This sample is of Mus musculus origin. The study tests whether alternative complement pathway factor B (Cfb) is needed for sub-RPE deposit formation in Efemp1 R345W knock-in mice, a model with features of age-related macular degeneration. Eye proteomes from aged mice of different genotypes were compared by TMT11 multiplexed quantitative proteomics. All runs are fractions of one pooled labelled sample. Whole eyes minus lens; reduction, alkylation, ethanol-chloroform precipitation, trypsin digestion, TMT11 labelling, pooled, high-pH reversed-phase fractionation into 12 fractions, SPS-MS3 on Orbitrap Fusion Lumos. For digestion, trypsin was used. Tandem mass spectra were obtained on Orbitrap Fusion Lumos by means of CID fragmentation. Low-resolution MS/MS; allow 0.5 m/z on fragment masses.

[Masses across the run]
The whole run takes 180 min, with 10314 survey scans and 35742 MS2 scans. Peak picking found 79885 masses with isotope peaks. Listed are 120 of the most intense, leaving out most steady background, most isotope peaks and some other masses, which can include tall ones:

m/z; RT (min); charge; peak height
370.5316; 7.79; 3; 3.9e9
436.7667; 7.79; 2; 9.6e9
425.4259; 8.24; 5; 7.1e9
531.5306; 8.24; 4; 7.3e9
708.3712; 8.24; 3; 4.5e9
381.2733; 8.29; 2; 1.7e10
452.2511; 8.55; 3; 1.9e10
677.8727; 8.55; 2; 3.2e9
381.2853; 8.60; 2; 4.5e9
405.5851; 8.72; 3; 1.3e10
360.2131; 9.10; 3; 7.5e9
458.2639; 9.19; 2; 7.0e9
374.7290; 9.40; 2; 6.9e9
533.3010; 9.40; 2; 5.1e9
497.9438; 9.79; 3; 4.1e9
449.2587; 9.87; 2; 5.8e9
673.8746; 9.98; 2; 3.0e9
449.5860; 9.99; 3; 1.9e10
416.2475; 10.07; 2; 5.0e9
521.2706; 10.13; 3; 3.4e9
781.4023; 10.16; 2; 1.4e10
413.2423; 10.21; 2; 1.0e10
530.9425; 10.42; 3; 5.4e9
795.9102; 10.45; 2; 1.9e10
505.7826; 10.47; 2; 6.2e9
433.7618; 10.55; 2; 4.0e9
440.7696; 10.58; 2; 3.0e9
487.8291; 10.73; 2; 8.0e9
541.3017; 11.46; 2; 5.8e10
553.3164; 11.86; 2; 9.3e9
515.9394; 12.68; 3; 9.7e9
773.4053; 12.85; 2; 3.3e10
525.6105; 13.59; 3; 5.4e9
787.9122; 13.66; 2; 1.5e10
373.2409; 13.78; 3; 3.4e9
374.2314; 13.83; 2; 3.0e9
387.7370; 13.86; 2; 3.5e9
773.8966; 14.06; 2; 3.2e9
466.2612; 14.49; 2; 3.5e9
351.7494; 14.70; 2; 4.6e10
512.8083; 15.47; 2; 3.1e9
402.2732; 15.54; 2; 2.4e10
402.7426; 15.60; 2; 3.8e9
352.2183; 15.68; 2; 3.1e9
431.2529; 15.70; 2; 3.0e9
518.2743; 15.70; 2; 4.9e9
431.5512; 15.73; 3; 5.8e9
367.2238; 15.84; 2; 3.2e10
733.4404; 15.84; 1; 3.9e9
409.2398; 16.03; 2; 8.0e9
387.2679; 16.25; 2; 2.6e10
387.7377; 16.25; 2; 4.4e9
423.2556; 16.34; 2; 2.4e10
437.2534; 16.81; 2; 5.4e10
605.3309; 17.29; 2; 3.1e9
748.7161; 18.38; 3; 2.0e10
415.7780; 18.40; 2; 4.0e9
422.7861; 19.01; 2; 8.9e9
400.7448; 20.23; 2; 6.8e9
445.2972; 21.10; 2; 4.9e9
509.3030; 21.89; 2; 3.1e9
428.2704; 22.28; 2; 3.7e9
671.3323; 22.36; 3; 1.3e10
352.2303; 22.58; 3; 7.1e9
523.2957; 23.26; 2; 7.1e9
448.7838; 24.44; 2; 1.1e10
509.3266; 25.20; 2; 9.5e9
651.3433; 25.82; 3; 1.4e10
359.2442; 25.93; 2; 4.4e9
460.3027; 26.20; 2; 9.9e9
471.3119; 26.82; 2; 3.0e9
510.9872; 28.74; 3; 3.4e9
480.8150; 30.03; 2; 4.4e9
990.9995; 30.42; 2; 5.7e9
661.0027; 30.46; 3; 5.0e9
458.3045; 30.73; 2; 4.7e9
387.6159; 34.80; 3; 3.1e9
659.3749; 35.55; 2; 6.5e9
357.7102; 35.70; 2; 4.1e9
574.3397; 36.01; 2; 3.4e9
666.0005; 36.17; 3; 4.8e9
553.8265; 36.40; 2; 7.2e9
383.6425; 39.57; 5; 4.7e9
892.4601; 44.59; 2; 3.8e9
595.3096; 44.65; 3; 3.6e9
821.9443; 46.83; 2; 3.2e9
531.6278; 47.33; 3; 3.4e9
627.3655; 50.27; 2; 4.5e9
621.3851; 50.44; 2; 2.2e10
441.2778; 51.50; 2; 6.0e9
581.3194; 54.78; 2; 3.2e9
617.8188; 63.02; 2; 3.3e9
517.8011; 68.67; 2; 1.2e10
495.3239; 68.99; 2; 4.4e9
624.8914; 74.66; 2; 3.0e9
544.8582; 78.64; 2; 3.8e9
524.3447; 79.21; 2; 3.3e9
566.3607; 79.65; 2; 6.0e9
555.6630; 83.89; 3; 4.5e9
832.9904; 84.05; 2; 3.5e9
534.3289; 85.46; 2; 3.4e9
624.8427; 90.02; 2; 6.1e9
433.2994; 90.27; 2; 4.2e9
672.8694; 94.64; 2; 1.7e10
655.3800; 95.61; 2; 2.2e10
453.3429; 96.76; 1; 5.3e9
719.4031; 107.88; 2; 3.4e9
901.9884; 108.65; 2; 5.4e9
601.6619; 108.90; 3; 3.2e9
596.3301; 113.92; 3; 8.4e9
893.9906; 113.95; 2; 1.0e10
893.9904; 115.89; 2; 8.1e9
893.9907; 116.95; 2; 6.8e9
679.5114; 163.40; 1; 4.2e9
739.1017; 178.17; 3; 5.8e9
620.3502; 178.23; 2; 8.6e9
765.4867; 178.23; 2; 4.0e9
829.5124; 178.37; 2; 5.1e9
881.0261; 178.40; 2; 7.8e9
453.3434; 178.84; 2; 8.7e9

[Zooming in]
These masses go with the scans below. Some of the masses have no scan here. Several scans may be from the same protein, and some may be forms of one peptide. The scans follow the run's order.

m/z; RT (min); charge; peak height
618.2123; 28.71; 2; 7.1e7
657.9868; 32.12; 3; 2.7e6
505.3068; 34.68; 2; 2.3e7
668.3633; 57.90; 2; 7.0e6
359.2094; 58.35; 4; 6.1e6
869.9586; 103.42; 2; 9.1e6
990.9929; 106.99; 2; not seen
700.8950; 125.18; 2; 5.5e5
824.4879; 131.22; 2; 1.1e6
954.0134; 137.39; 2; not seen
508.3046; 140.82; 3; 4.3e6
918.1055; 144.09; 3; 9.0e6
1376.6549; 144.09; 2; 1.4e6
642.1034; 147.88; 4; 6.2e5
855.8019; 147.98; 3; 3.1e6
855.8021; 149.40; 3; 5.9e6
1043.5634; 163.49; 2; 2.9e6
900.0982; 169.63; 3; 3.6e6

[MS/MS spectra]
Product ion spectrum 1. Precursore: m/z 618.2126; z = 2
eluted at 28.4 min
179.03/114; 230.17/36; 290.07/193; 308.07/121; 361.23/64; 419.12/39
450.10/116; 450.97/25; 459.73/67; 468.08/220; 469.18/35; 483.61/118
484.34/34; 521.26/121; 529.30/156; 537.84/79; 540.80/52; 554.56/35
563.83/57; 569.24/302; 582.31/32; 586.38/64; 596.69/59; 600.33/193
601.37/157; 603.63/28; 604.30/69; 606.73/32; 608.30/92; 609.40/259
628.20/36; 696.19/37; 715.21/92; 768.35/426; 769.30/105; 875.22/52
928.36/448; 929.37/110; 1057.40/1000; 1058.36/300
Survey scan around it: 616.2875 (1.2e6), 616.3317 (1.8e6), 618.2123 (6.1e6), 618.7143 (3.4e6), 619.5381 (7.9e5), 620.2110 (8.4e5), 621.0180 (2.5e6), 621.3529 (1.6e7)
Ranking:
1. [TMT6plex]-MC[Carbamidomethyl]SC[Carbamidomethyl]C[Carbamidomethyl]EC[Carbamidomethyl]	99%
Protein: Collagen alpha-1(VI) chain (Col6a1, Q04857)
Annotated peaks:
179.03/114 y1; 230.17/36 none; 290.07/193 y2-H2O; 308.07/121 y2; 361.23/64 b1; 419.12/39 none
450.10/116 y3-H2O; 450.97/25 y3-H2O isotope; 459.73/67 none; 468.08/220 y3; 469.18/35 y3 isotope; 483.61/118 none
484.34/34 none; 521.26/121 b2; 529.30/156 none; 537.84/79 none; 540.80/52 none; 554.56/35 none
563.83/57 none; 569.24/302 none; 582.31/32 none; 586.38/64 none; 596.69/59 none; 600.33/193 none
601.37/157 none; 603.63/28 none; 604.30/69 none; 606.73/32 none; 608.30/92 b3; 609.40/259 p-H2O^2+
628.20/36 y4; 696.19/37 none; 715.21/92 y5; 768.35/426 b4; 769.30/105 b4 isotope; 875.22/52 y6
928.36/448 b5; 929.37/110 b5 isotope; 1057.40/1000 b6; 1058.36/300 b6 isotope

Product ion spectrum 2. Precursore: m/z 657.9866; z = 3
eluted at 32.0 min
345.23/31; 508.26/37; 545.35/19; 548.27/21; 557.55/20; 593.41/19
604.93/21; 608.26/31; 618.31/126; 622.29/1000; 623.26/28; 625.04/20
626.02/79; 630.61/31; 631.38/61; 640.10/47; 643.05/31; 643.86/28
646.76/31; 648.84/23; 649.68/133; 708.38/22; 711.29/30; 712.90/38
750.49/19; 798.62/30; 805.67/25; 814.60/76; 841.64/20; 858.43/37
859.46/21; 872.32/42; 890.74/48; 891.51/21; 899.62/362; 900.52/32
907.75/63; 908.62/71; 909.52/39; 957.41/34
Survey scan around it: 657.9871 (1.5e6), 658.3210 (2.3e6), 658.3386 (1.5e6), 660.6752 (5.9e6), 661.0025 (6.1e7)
Ranking:
1. [TMT6plex]-DQTGNNRVFYGNSDR	99%
Protein: Retinoschisin (Rs1, Q9Z1L4)
Annotated peaks:
345.23/31 b1; 508.26/37 b7^2+; 545.35/19 none; 548.27/21 y5; 557.55/20 none; 593.41/19 none
604.93/21 none; 608.26/31 none; 618.31/126 none; 622.29/1000 b9-H2O^2+; 623.26/28 none; 625.04/20 none
626.02/79 none; 630.61/31 none; 631.38/61 none; 640.10/47 none; 643.05/31 none; 643.86/28 none
646.76/31 none; 648.84/23 none; 649.68/133 none; 708.38/22 none; 711.29/30 y6; 712.90/38 b10^2+
750.49/19 none; 798.62/30 none; 805.67/25 none; 814.60/76 y14^2+; 841.64/20 none; 858.43/37 y7
859.46/21 none; 872.32/42 none; 890.74/48 none; 891.51/21 none; 899.62/362 b14^2+; 900.52/32 none
907.75/63 none; 908.62/71 none; 909.52/39 none; 957.41/34 y8

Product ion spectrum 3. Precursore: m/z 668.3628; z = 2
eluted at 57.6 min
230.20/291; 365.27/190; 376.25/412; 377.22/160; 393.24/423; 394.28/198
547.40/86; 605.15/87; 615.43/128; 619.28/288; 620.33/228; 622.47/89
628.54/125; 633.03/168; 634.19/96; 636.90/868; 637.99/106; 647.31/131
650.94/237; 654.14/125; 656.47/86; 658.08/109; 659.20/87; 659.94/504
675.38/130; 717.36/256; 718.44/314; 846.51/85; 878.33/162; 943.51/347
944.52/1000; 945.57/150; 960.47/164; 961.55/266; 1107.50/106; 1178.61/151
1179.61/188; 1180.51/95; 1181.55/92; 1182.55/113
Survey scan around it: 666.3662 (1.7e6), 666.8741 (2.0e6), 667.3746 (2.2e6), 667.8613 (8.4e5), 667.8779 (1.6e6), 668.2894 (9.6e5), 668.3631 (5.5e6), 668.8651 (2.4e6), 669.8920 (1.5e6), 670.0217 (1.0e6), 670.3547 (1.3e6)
Ranking:
1. [TMT6plex]-YPEPEDK[TMT6plex]	98%
Protein: NAD-dependent malic enzyme, mitochondrial (Me2, Q99KE1)
Annotated peaks:
230.20/291 none; 365.27/190 a1; 376.25/412 y1; 377.22/160 none; 393.24/423 b1; 394.28/198 none
547.40/86 none; 605.15/87 none; 615.43/128 none; 619.28/288 b3; 620.33/228 y3; 622.47/89 none
628.54/125 none; 633.03/168 none; 634.19/96 none; 636.90/868 none; 637.99/106 none; 647.31/131 none
650.94/237 none; 654.14/125 none; 656.47/86 none; 658.08/109 none; 659.20/87 none; 659.94/504 none
675.38/130 none; 717.36/256 y4; 718.44/314 none; 846.51/85 y5; 878.33/162 none; 943.51/347 y6
944.52/1000 none; 945.57/150 none; 960.47/164 b6; 961.55/266 none; 1107.50/106 none; 1178.61/151 none
1179.61/188 none; 1180.51/95 none; 1181.55/92 none; 1182.55/113 none

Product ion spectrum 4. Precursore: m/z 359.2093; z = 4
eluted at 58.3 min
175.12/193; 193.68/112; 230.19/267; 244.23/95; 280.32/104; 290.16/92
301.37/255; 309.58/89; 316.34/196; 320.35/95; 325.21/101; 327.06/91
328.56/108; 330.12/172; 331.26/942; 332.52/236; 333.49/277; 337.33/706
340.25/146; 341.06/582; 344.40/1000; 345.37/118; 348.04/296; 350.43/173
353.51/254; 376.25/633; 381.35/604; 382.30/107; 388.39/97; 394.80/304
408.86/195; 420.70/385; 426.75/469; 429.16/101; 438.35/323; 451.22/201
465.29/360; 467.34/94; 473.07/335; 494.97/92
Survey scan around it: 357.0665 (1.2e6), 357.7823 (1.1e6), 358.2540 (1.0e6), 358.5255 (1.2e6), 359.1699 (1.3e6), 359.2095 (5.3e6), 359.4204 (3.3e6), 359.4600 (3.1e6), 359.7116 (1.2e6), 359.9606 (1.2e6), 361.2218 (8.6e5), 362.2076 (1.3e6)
Ranking:
1. [TMT6plex]-RFIDNLRDR	99%
Protein: Collagen alpha-1(VI) chain (Col6a1, Q04857)
Annotated peaks:
175.12/193 y1; 193.68/112 b1^2+; 230.19/267 none; 244.23/95 none; 280.32/104 y4^2+; 290.16/92 y2
301.37/255 none; 309.58/89 none; 316.34/196 none; 320.35/95 none; 325.21/101 none; 327.06/91 none
328.56/108 none; 330.12/172 none; 331.26/942 none; 332.52/236 none; 333.49/277 none; 337.33/706 y5^2+
340.25/146 none; 341.06/582 none; 344.40/1000 none; 345.37/118 none; 348.04/296 none; 350.43/173 none
353.51/254 none; 376.25/633 none; 381.35/604 b4^2+; 382.30/107 none; 388.39/97 none; 394.80/304 y6^2+
408.86/195 none; 420.70/385 b8^3+; 426.75/469 none; 429.16/101 none; 438.35/323 b5^2+; 451.22/201 y7^2+
465.29/360 none; 467.34/94 none; 473.07/335 none; 494.97/92 b6^2+

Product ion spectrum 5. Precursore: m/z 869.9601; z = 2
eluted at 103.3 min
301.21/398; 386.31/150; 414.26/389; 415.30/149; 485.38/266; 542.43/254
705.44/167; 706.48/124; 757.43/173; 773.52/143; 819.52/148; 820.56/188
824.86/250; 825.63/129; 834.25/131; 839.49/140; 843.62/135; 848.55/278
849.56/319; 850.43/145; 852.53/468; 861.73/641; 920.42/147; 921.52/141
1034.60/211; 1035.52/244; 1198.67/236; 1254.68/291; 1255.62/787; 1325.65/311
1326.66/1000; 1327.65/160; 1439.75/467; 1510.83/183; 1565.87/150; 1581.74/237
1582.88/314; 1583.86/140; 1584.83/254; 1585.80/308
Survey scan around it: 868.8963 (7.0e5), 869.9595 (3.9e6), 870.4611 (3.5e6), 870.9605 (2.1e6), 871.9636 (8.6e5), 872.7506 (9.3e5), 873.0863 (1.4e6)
Ranking:
1. [TMT6plex]-AIAGYNATLNC[Carbamidomethyl]SVR	99%
Protein: Myosin-binding protein C, slow-type (Mybpc1, A0A571BEN1)
Annotated peaks:
301.21/398 b1; 386.31/150 a2; 414.26/389 b2; 415.30/149 b2 isotope; 485.38/266 b3; 542.43/254 b4
705.44/167 b5; 706.48/124 none; 757.43/173 none; 773.52/143 none; 819.52/148 b6; 820.56/188 none
824.86/250 none; 825.63/129 none; 834.25/131 none; 839.49/140 none; 843.62/135 none; 848.55/278 none
849.56/319 y7; 850.43/145 y7 isotope; 852.53/468 none; 861.73/641 none; 920.42/147 y8; 921.52/141 none
1034.60/211 y9; 1035.52/244 none; 1198.67/236 none; 1254.68/291 y11; 1255.62/787 none; 1325.65/311 y12
1326.66/1000 none; 1327.65/160 none; 1439.75/467 none; 1510.83/183 none; 1565.87/150 none; 1581.74/237 none
1582.88/314 none; 1583.86/140 none; 1584.83/254 none; 1585.80/308 none

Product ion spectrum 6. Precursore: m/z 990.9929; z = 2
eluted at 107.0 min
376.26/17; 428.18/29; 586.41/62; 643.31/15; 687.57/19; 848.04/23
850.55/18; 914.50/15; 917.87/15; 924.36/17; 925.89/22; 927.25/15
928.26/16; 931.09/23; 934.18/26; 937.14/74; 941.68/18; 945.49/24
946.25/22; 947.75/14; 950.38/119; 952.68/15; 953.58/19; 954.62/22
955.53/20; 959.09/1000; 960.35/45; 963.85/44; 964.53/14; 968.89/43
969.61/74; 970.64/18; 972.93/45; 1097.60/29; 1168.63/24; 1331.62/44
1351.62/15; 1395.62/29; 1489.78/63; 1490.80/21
Ranking:
1. [TMT6plex]-M[Oxidation]DGTYAC[Carbamidomethyl]SYTPLK[TMT6plex]	90%
Protein: Filamin-B (Flnb, Q80X90)
Annotated peaks:
376.26/17 y1; 428.18/29 none; 586.41/62 y3; 643.31/15 none; 687.57/19 none; 848.04/23 none
850.55/18 y5; 914.50/15 none; 917.87/15 none; 924.36/17 none; 925.89/22 none; 927.25/15 none
928.26/16 none; 931.09/23 none; 934.18/26 none; 937.14/74 none; 941.68/18 none; 945.49/24 none
946.25/22 none; 947.75/14 none; 950.38/119 none; 952.68/15 none; 953.58/19 none; 954.62/22 none
955.53/20 none; 959.09/1000 none; 960.35/45 none; 963.85/44 none; 964.53/14 none; 968.89/43 none
969.61/74 none; 970.64/18 none; 972.93/45 none; 1097.60/29 y7; 1168.63/24 y8; 1331.62/44 y9
1351.62/15 none; 1395.62/29 b10; 1489.78/63 y11; 1490.80/21 y11 isotope

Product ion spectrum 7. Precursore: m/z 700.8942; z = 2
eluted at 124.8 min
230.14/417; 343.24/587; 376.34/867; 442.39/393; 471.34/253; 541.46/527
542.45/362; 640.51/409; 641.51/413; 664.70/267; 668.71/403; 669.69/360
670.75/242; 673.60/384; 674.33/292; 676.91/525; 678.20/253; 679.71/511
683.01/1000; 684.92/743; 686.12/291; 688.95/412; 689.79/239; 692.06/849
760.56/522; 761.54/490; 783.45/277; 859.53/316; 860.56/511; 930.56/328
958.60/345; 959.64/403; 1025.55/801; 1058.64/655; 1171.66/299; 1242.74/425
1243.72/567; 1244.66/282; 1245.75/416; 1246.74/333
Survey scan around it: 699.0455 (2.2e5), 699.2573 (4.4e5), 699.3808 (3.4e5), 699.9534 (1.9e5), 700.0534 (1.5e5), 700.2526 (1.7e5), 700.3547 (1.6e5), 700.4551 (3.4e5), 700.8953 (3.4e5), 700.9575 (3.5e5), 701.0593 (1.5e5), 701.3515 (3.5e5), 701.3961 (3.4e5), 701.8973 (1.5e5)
Ranking:
1. [TMT6plex]-LQFYEDK[TMT6plex]	90%
Protein: Tyrosine-protein kinase JAK2 (Jak2, Q62120)
Annotated peaks:
230.14/417 none; 343.24/587 b1; 376.34/867 y1; 442.39/393 none; 471.34/253 b2; 541.46/527 none
542.45/362 none; 640.51/409 none; 641.51/413 none; 664.70/267 none; 668.71/403 none; 669.69/360 none
670.75/242 none; 673.60/384 none; 674.33/292 none; 676.91/525 none; 678.20/253 none; 679.71/511 none
683.01/1000 none; 684.92/743 none; 686.12/291 none; 688.95/412 none; 689.79/239 none; 692.06/849 p-H2O^2+
760.56/522 none; 761.54/490 none; 783.45/277 y4; 859.53/316 none; 860.56/511 none; 930.56/328 y5
958.60/345 none; 959.64/403 none; 1025.55/801 b6; 1058.64/655 y6; 1171.66/299 none; 1242.74/425 none
1243.72/567 none; 1244.66/282 none; 1245.75/416 none; 1246.74/333 none

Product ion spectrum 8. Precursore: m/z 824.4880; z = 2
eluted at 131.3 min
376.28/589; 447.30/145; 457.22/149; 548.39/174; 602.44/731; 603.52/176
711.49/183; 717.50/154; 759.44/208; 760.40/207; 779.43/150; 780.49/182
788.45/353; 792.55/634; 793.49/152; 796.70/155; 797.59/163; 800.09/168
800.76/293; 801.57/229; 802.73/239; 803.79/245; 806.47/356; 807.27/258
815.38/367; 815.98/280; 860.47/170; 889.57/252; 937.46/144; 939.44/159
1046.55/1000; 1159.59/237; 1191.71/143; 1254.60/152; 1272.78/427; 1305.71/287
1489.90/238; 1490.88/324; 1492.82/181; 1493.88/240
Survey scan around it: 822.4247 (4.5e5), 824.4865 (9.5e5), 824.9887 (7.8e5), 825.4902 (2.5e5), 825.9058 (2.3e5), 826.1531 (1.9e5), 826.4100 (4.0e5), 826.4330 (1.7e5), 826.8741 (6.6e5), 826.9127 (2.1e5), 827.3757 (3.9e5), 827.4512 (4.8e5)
Ranking:
1. [TMT6plex]-LNSSQTADLLK[TMT6plex]	99%
Protein: TATA element modulatory factor (Tmf1, B9EKI3)
Annotated peaks:
376.28/589 y1; 447.30/145 none; 457.22/149 b2; 548.39/174 none; 602.44/731 y3; 603.52/176 y3 isotope
711.49/183 none; 717.50/154 y4; 759.44/208 b5; 760.40/207 none; 779.43/150 none; 780.49/182 none
788.45/353 y5; 792.55/634 none; 793.49/152 none; 796.70/155 none; 797.59/163 none; 800.09/168 none
800.76/293 none; 801.57/229 none; 802.73/239 none; 803.79/245 none; 806.47/356 none; 807.27/258 none
815.38/367 p-H2O^2+; 815.98/280 none; 860.47/170 b6; 889.57/252 y6; 937.46/144 none; 939.44/159 none
1046.55/1000 b8; 1159.59/237 b9; 1191.71/143 y9; 1254.60/152 b10-H2O; 1272.78/427 b10; 1305.71/287 y10
1489.90/238 none; 1490.88/324 none; 1492.82/181 none; 1493.88/240 none

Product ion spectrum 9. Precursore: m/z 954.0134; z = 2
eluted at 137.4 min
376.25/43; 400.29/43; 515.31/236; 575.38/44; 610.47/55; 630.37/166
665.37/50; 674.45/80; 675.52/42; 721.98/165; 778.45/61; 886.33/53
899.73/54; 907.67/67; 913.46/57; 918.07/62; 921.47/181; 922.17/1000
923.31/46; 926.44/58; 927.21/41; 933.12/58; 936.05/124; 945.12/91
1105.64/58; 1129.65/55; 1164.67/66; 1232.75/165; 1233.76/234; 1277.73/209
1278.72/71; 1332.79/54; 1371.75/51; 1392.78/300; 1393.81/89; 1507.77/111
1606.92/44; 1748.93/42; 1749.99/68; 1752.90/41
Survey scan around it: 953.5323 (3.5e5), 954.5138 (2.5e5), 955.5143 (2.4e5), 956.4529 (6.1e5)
Ranking:
1. [TMT6plex]-AVN[Deamidated]DLGTVEIEC[Carbamidomethyl]K[TMT6plex]	99%
Protein: Myosin-binding protein C, slow-type (Mybpc1, A0A571BEN1)
Annotated peaks:
376.25/43 y1; 400.29/43 b2; 515.31/236 b3; 575.38/44 none; 610.47/55 none; 630.37/166 b4
665.37/50 y3; 674.45/80 none; 675.52/42 none; 721.98/165 none; 778.45/61 y4; 886.33/53 none
899.73/54 none; 907.67/67 y5; 913.46/57 none; 918.07/62 none; 921.47/181 none; 922.17/1000 none
923.31/46 none; 926.44/58 none; 927.21/41 none; 933.12/58 none; 936.05/124 none; 945.12/91 p-H2O^2+
1105.64/58 none; 1129.65/55 b9; 1164.67/66 y8; 1232.75/165 none; 1233.76/234 none; 1277.73/209 y9
1278.72/71 y9 isotope; 1332.79/54 none; 1371.75/51 b11; 1392.78/300 y10; 1393.81/89 y10 isotope; 1507.77/111 y11
1606.92/44 y12; 1748.93/42 none; 1749.99/68 none; 1752.90/41 none

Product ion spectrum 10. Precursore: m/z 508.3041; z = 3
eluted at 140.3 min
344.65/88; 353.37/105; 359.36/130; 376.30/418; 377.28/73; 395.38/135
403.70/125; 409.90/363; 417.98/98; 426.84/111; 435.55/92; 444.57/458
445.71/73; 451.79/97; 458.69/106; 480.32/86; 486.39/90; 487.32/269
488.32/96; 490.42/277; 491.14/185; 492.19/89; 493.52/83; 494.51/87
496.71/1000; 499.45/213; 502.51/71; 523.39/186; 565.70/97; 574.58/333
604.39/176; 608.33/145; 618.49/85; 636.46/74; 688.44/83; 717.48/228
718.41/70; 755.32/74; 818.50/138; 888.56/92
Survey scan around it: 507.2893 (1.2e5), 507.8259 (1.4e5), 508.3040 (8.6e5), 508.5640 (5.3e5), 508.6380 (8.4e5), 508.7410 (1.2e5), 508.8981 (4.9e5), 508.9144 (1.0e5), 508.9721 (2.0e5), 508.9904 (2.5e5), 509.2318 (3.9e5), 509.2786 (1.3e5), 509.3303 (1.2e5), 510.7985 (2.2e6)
Ranking:
1. [TMT6plex]-FNILTSNQK[TMT6plex]	90%
Annotated peaks:
344.65/88 none; 353.37/105 y4^2+; 359.36/130 b4^2+ or y1-NH3; 376.30/418 y1; 377.28/73 b1; 395.38/135 none
403.70/125 y5^2+; 409.90/363 b5^2+; 417.98/98 none; 426.84/111 none; 435.55/92 none; 444.57/458 b6-H2O^2+
445.71/73 none; 451.79/97 none; 458.69/106 none; 480.32/86 none; 486.39/90 y2-H2O; 487.32/269 y2-NH3
488.32/96 y2-NH3 isotope; 490.42/277 none; 491.14/185 none; 492.19/89 none; 493.52/83 none; 494.51/87 none
496.71/1000 none; 499.45/213 none; 502.51/71 p-H2O^3+; 523.39/186 none; 565.70/97 none; 574.58/333 b8^2+
604.39/176 b3; 608.33/145 none; 618.49/85 y3; 636.46/74 none; 688.44/83 y4-NH3; 717.48/228 b4
718.41/70 b4 isotope; 755.32/74 none; 818.50/138 b5; 888.56/92 none

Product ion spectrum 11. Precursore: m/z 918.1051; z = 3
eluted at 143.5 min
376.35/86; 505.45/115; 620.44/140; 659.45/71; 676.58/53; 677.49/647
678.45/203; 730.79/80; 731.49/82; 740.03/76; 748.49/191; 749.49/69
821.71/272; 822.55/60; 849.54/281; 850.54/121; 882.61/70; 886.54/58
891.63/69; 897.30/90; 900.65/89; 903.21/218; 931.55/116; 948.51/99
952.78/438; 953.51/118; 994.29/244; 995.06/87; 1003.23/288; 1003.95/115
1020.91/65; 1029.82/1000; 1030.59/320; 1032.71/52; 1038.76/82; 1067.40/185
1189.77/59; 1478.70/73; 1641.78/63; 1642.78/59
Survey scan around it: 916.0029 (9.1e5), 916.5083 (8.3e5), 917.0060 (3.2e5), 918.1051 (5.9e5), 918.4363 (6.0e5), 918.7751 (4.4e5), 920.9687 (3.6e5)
Ranking:
1. [TMT6plex]-INNC[Carbamidomethyl]SLTDDSEYYVTAGDEK[TMT6plex]	99%
Protein: Myosin-binding protein C, slow-type (Mybpc1, A0A571BEN1)
Annotated peaks:
376.35/86 y1; 505.45/115 y2; 620.44/140 y3; 659.45/71 y4-H2O; 676.58/53 none; 677.49/647 y4
678.45/203 y4 isotope; 730.79/80 b11-H2O^2+; 731.49/82 b4; 740.03/76 b11^2+; 748.49/191 y5; 749.49/69 y5 isotope
821.71/272 b12^2+; 822.55/60 none; 849.54/281 y6; 850.54/121 y6 isotope; 882.61/70 none; 886.54/58 none
891.63/69 none; 897.30/90 none; 900.65/89 none; 903.21/218 b13^2+; 931.55/116 b6; 948.51/99 y7
952.78/438 b14^2+; 953.51/118 none; 994.29/244 b15-H2O^2+; 995.06/87 none; 1003.23/288 b15^2+; 1003.95/115 none
1020.91/65 none; 1029.82/1000 b16-H2O^2+; 1030.59/320 none; 1032.71/52 b7; 1038.76/82 b16^2+; 1067.40/185 b17^2+
1189.77/59 none; 1478.70/73 b11; 1641.78/63 b12; 1642.78/59 b12 isotope

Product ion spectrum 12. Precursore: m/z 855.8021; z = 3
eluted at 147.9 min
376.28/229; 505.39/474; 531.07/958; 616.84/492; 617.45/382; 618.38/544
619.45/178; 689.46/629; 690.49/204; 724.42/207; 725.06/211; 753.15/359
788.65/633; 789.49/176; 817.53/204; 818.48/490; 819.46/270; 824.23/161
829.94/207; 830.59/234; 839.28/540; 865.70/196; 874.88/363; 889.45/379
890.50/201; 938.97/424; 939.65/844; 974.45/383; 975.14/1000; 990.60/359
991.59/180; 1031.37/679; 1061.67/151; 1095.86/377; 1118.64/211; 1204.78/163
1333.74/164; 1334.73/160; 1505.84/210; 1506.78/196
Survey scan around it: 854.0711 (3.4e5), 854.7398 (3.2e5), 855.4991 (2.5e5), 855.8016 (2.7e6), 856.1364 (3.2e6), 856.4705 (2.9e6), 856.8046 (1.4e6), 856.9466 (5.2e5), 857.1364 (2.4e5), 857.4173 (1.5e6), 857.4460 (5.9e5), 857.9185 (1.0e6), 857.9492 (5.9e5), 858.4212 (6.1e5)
Ranking:
1. [TMT6plex]-RVLLFSDGN[Deamidated]SQGATAEAIEK[TMT6plex]	90%
2. [TMT6plex]-RVLLFSDGNSQ[Deamidated]GATAEAIEK[TMT6plex]	5%
Positional isomers that this scan does not fully resolve.
Protein: Collagen alpha-1(VI) chain (Col6a1, Q04857)
Annotated peaks for the first candidate:
376.28/229 y1; 505.39/474 y2; 531.07/958 b7^2+; 616.84/492 b9^2+; 617.45/382 none; 618.38/544 y3
619.45/178 y3 isotope; 689.46/629 y4; 690.49/204 y4 isotope; 724.42/207 b11^2+; 725.06/211 y12^2+; 753.15/359 b12^2+
788.65/633 b13^2+; 789.49/176 none; 817.53/204 none; 818.48/490 y5; 819.46/270 y5 isotope; 824.23/161 none
829.94/207 b14-H2O^2+; 830.59/234 a5 or b14-NH3^2+; 839.28/540 b14^2+; 865.70/196 b15-H2O^2+; 874.88/363 b15^2+; 889.45/379 y6
890.50/201 y6 isotope; 938.97/424 b16^2+; 939.65/844 none; 974.45/383 b17^2+; 975.14/1000 none; 990.60/359 y7
991.59/180 y7 isotope; 1031.37/679 b18^2+; 1061.67/151 y8; 1095.86/377 b19^2+; 1118.64/211 y9; 1204.78/163 a9
1333.74/164 y11; 1334.73/160 y11 isotope; 1505.84/210 y13; 1506.78/196 y13 isotope

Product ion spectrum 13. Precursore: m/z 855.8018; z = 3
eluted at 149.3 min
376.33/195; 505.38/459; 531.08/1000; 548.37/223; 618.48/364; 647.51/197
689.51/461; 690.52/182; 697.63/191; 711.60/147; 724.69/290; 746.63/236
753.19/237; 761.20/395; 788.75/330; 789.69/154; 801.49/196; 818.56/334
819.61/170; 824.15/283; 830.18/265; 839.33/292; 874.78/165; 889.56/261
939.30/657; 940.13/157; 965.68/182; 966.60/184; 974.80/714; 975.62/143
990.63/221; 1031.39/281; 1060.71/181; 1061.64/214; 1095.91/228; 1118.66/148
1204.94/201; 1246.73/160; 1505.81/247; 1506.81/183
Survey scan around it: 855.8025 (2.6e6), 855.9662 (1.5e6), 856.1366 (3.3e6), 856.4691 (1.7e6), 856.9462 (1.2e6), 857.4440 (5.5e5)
The same precursor as scan 12. Shared peaks include that scan's y3, y4, y5, y6, y7, y8, y9 and y13.
Ranking:
1. [TMT6plex]-RVLLFSDGN[Deamidated]SQGATAEAIEK[TMT6plex]	80%
2. [TMT6plex]-RVLLFSDGNSQ[Deamidated]GATAEAIEK[TMT6plex]	15%
Positional isomers that this scan does not fully resolve.
Protein: Collagen alpha-1(VI) chain (Col6a1, Q04857)
Annotated peaks for the first candidate:
376.33/195 y1; 505.38/459 y2; 531.08/1000 b7^2+; 548.37/223 none; 618.48/364 y3; 647.51/197 none
689.51/461 y4; 690.52/182 y4 isotope; 697.63/191 none; 711.60/147 b4; 724.69/290 b11^2+; 746.63/236 none
753.19/237 b12^2+; 761.20/395 none; 788.75/330 b13^2+; 789.69/154 none; 801.49/196 y5-NH3; 818.56/334 y5
819.61/170 y5 isotope; 824.15/283 none; 830.18/265 b14-H2O^2+; 839.33/292 b14^2+; 874.78/165 b15^2+; 889.56/261 y6
939.30/657 b16^2+; 940.13/157 none; 965.68/182 b17-H2O^2+; 966.60/184 none; 974.80/714 b17^2+; 975.62/143 none
990.63/221 y7; 1031.39/281 b18^2+; 1060.71/181 b7; 1061.64/214 y8; 1095.91/228 b19^2+; 1118.66/148 y9
1204.94/201 none; 1246.73/160 y10; 1505.81/247 y13; 1506.81/183 y13 isotope

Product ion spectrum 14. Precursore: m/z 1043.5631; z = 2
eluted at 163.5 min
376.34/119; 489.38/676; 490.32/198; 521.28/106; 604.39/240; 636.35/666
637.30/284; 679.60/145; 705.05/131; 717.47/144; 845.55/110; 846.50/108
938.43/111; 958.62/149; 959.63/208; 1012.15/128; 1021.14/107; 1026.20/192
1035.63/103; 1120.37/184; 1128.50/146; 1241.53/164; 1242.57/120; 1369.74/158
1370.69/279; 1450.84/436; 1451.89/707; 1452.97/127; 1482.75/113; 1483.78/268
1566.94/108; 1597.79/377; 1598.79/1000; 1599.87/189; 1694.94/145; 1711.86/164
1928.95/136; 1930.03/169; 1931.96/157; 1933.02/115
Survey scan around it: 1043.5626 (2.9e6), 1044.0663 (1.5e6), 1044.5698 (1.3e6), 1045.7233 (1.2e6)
Ranking:
1. [TMT6plex]-YQDSSQW[Trp->Kynurenin]LQIDLK[TMT6plex]	90%
Protein: Retinoschisin (Rs1, Q9Z1L4)
Annotated peaks:
376.34/119 y1; 489.38/676 y2; 490.32/198 y2 isotope; 521.28/106 b2; 604.39/240 y3; 636.35/666 b3
637.30/284 b3 isotope; 679.60/145 none; 705.05/131 none; 717.47/144 y4; 845.55/110 y5; 846.50/108 none
938.43/111 b6; 958.62/149 y6; 959.63/208 none; 1012.15/128 none; 1021.14/107 none; 1026.20/192 none
1035.63/103 none; 1120.37/184 none; 1128.50/146 b7; 1241.53/164 b8; 1242.57/120 b8 isotope; 1369.74/158 b9
1370.69/279 none; 1450.84/436 y10; 1451.89/707 none; 1452.97/127 none; 1482.75/113 b10; 1483.78/268 none
1566.94/108 none; 1597.79/377 b11; 1598.79/1000 none; 1599.87/189 none; 1694.94/145 none; 1711.86/164 none
1928.95/136 none; 1930.03/169 none; 1931.96/157 none; 1933.02/115 none

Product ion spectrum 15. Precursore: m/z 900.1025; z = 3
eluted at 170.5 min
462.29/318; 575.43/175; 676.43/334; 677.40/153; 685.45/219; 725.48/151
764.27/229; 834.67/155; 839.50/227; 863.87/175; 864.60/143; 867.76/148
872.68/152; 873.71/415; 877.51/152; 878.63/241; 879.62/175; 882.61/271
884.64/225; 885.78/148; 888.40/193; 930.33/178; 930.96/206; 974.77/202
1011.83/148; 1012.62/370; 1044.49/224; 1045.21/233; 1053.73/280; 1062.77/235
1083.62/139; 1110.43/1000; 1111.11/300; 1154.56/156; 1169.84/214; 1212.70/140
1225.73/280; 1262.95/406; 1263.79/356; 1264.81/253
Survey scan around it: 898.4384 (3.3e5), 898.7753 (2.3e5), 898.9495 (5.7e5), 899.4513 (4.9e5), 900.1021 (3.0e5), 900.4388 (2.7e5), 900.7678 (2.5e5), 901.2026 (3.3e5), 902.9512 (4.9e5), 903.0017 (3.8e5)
Ranking:
1. [TMT6plex]-ALSNPTAQAEC[Carbamidomethyl]TAEDAYTLTEGR	90%
Protein: NAD-dependent malic enzyme, mitochondrial (Me2, Q99KE1)
Annotated peaks:
462.29/318 y4; 575.43/175 y5; 676.43/334 y6; 677.40/153 y6 isotope; 685.45/219 none; 725.48/151 none
764.27/229 none; 834.67/155 none; 839.50/227 y7; 863.87/175 none; 864.60/143 none; 867.76/148 none
872.68/152 none; 873.71/415 none; 877.51/152 none; 878.63/241 none; 879.62/175 none; 882.61/271 none
884.64/225 b7; 885.78/148 b7 isotope; 888.40/193 none; 930.33/178 none; 930.96/206 none; 974.77/202 none
1011.83/148 none; 1012.62/370 b8; 1044.49/224 none; 1045.21/233 none; 1053.73/280 b18-H2O^2+; 1062.77/235 b18^2+
1083.62/139 b9; 1110.43/1000 b19-H2O^2+; 1111.11/300 none; 1154.56/156 y10; 1169.84/214 b20^2+; 1212.70/140 b10
1225.73/280 none; 1262.95/406 b22^2+; 1263.79/356 none; 1264.81/253 none

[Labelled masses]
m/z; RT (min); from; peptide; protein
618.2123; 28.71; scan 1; [TMT6plex]-MC[Carbamidomethyl]SC[Carbamidomethyl]C[Carbamidomethyl]EC[Carbamidomethyl]; Col6a1
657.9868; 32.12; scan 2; [TMT6plex]-DQTGNNRVFYGNSDR; Rs1
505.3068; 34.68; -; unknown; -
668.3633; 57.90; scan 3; [TMT6plex]-YPEPEDK[TMT6plex]; Me2
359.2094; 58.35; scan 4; [TMT6plex]-RFIDNLRDR; Col6a1
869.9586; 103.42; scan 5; [TMT6plex]-AIAGYNATLNC[Carbamidomethyl]SVR; Mybpc1
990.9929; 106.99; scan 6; [TMT6plex]-M[Oxidation]DGTYAC[Carbamidomethyl]SYTPLK[TMT6plex]; Flnb
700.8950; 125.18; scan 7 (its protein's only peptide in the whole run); [TMT6plex]-LQFYEDK[TMT6plex]; Jak2 (rests on one peptide)
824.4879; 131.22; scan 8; [TMT6plex]-LNSSQTADLLK[TMT6plex]; Tmf1
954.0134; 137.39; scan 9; [TMT6plex]-AVN[Deamidated]DLGTVEIEC[Carbamidomethyl]K[TMT6plex]; Mybpc1
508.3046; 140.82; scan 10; [TMT6plex]-FNILTSNQK[TMT6plex]; -
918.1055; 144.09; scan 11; [TMT6plex]-INNC[Carbamidomethyl]SLTDDSEYYVTAGDEK[TMT6plex]; Mybpc1
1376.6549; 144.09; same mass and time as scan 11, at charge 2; [TMT6plex]-INNC[Carbamidomethyl]SLTDDSEYYVTAGDEK[TMT6plex]; Mybpc1
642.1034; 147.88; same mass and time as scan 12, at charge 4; [TMT6plex]-RVLLFSDGN[Deamidated]SQGATAEAIEK[TMT6plex] (site uncertain); Col6a1
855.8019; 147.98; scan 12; [TMT6plex]-RVLLFSDGN[Deamidated]SQGATAEAIEK[TMT6plex] (site uncertain); Col6a1
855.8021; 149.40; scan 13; [TMT6plex]-RVLLFSDGN[Deamidated]SQGATAEAIEK[TMT6plex] (site uncertain); Col6a1
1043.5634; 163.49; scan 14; [TMT6plex]-YQDSSQW[Trp->Kynurenin]LQIDLK[TMT6plex]; Rs1
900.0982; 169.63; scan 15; [TMT6plex]-ALSNPTAQAEC[Carbamidomethyl]TAEDAYTLTEGR; Me2

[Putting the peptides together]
- Scans 1, 4, 12 and 13: 3 peptides of Collagen alpha-1(VI) chain (Col6a1, Q04857). These scans cover residues 67-75, 602-608 and 935-954 of its 1025 residues.
- Scans 2 and 14: 2 peptides of Retinoschisin (Rs1, Q9Z1L4). These scans cover residues 116-128 and 168-182 of its 224 residues.
- Scans 3 and 15: 2 peptides of NAD-dependent malic enzyme, mitochondrial (Me2, Q99KE1). These scans cover residues 418-440 and 543-549 of its 589 residues.
- Scans 5, 9 and 11: 3 peptides of Myosin-binding protein C, slow-type (Mybpc1, A0A571BEN1). These scans cover residues 298-317, 1027-1040 and 1090-1102 of its 1139 residues.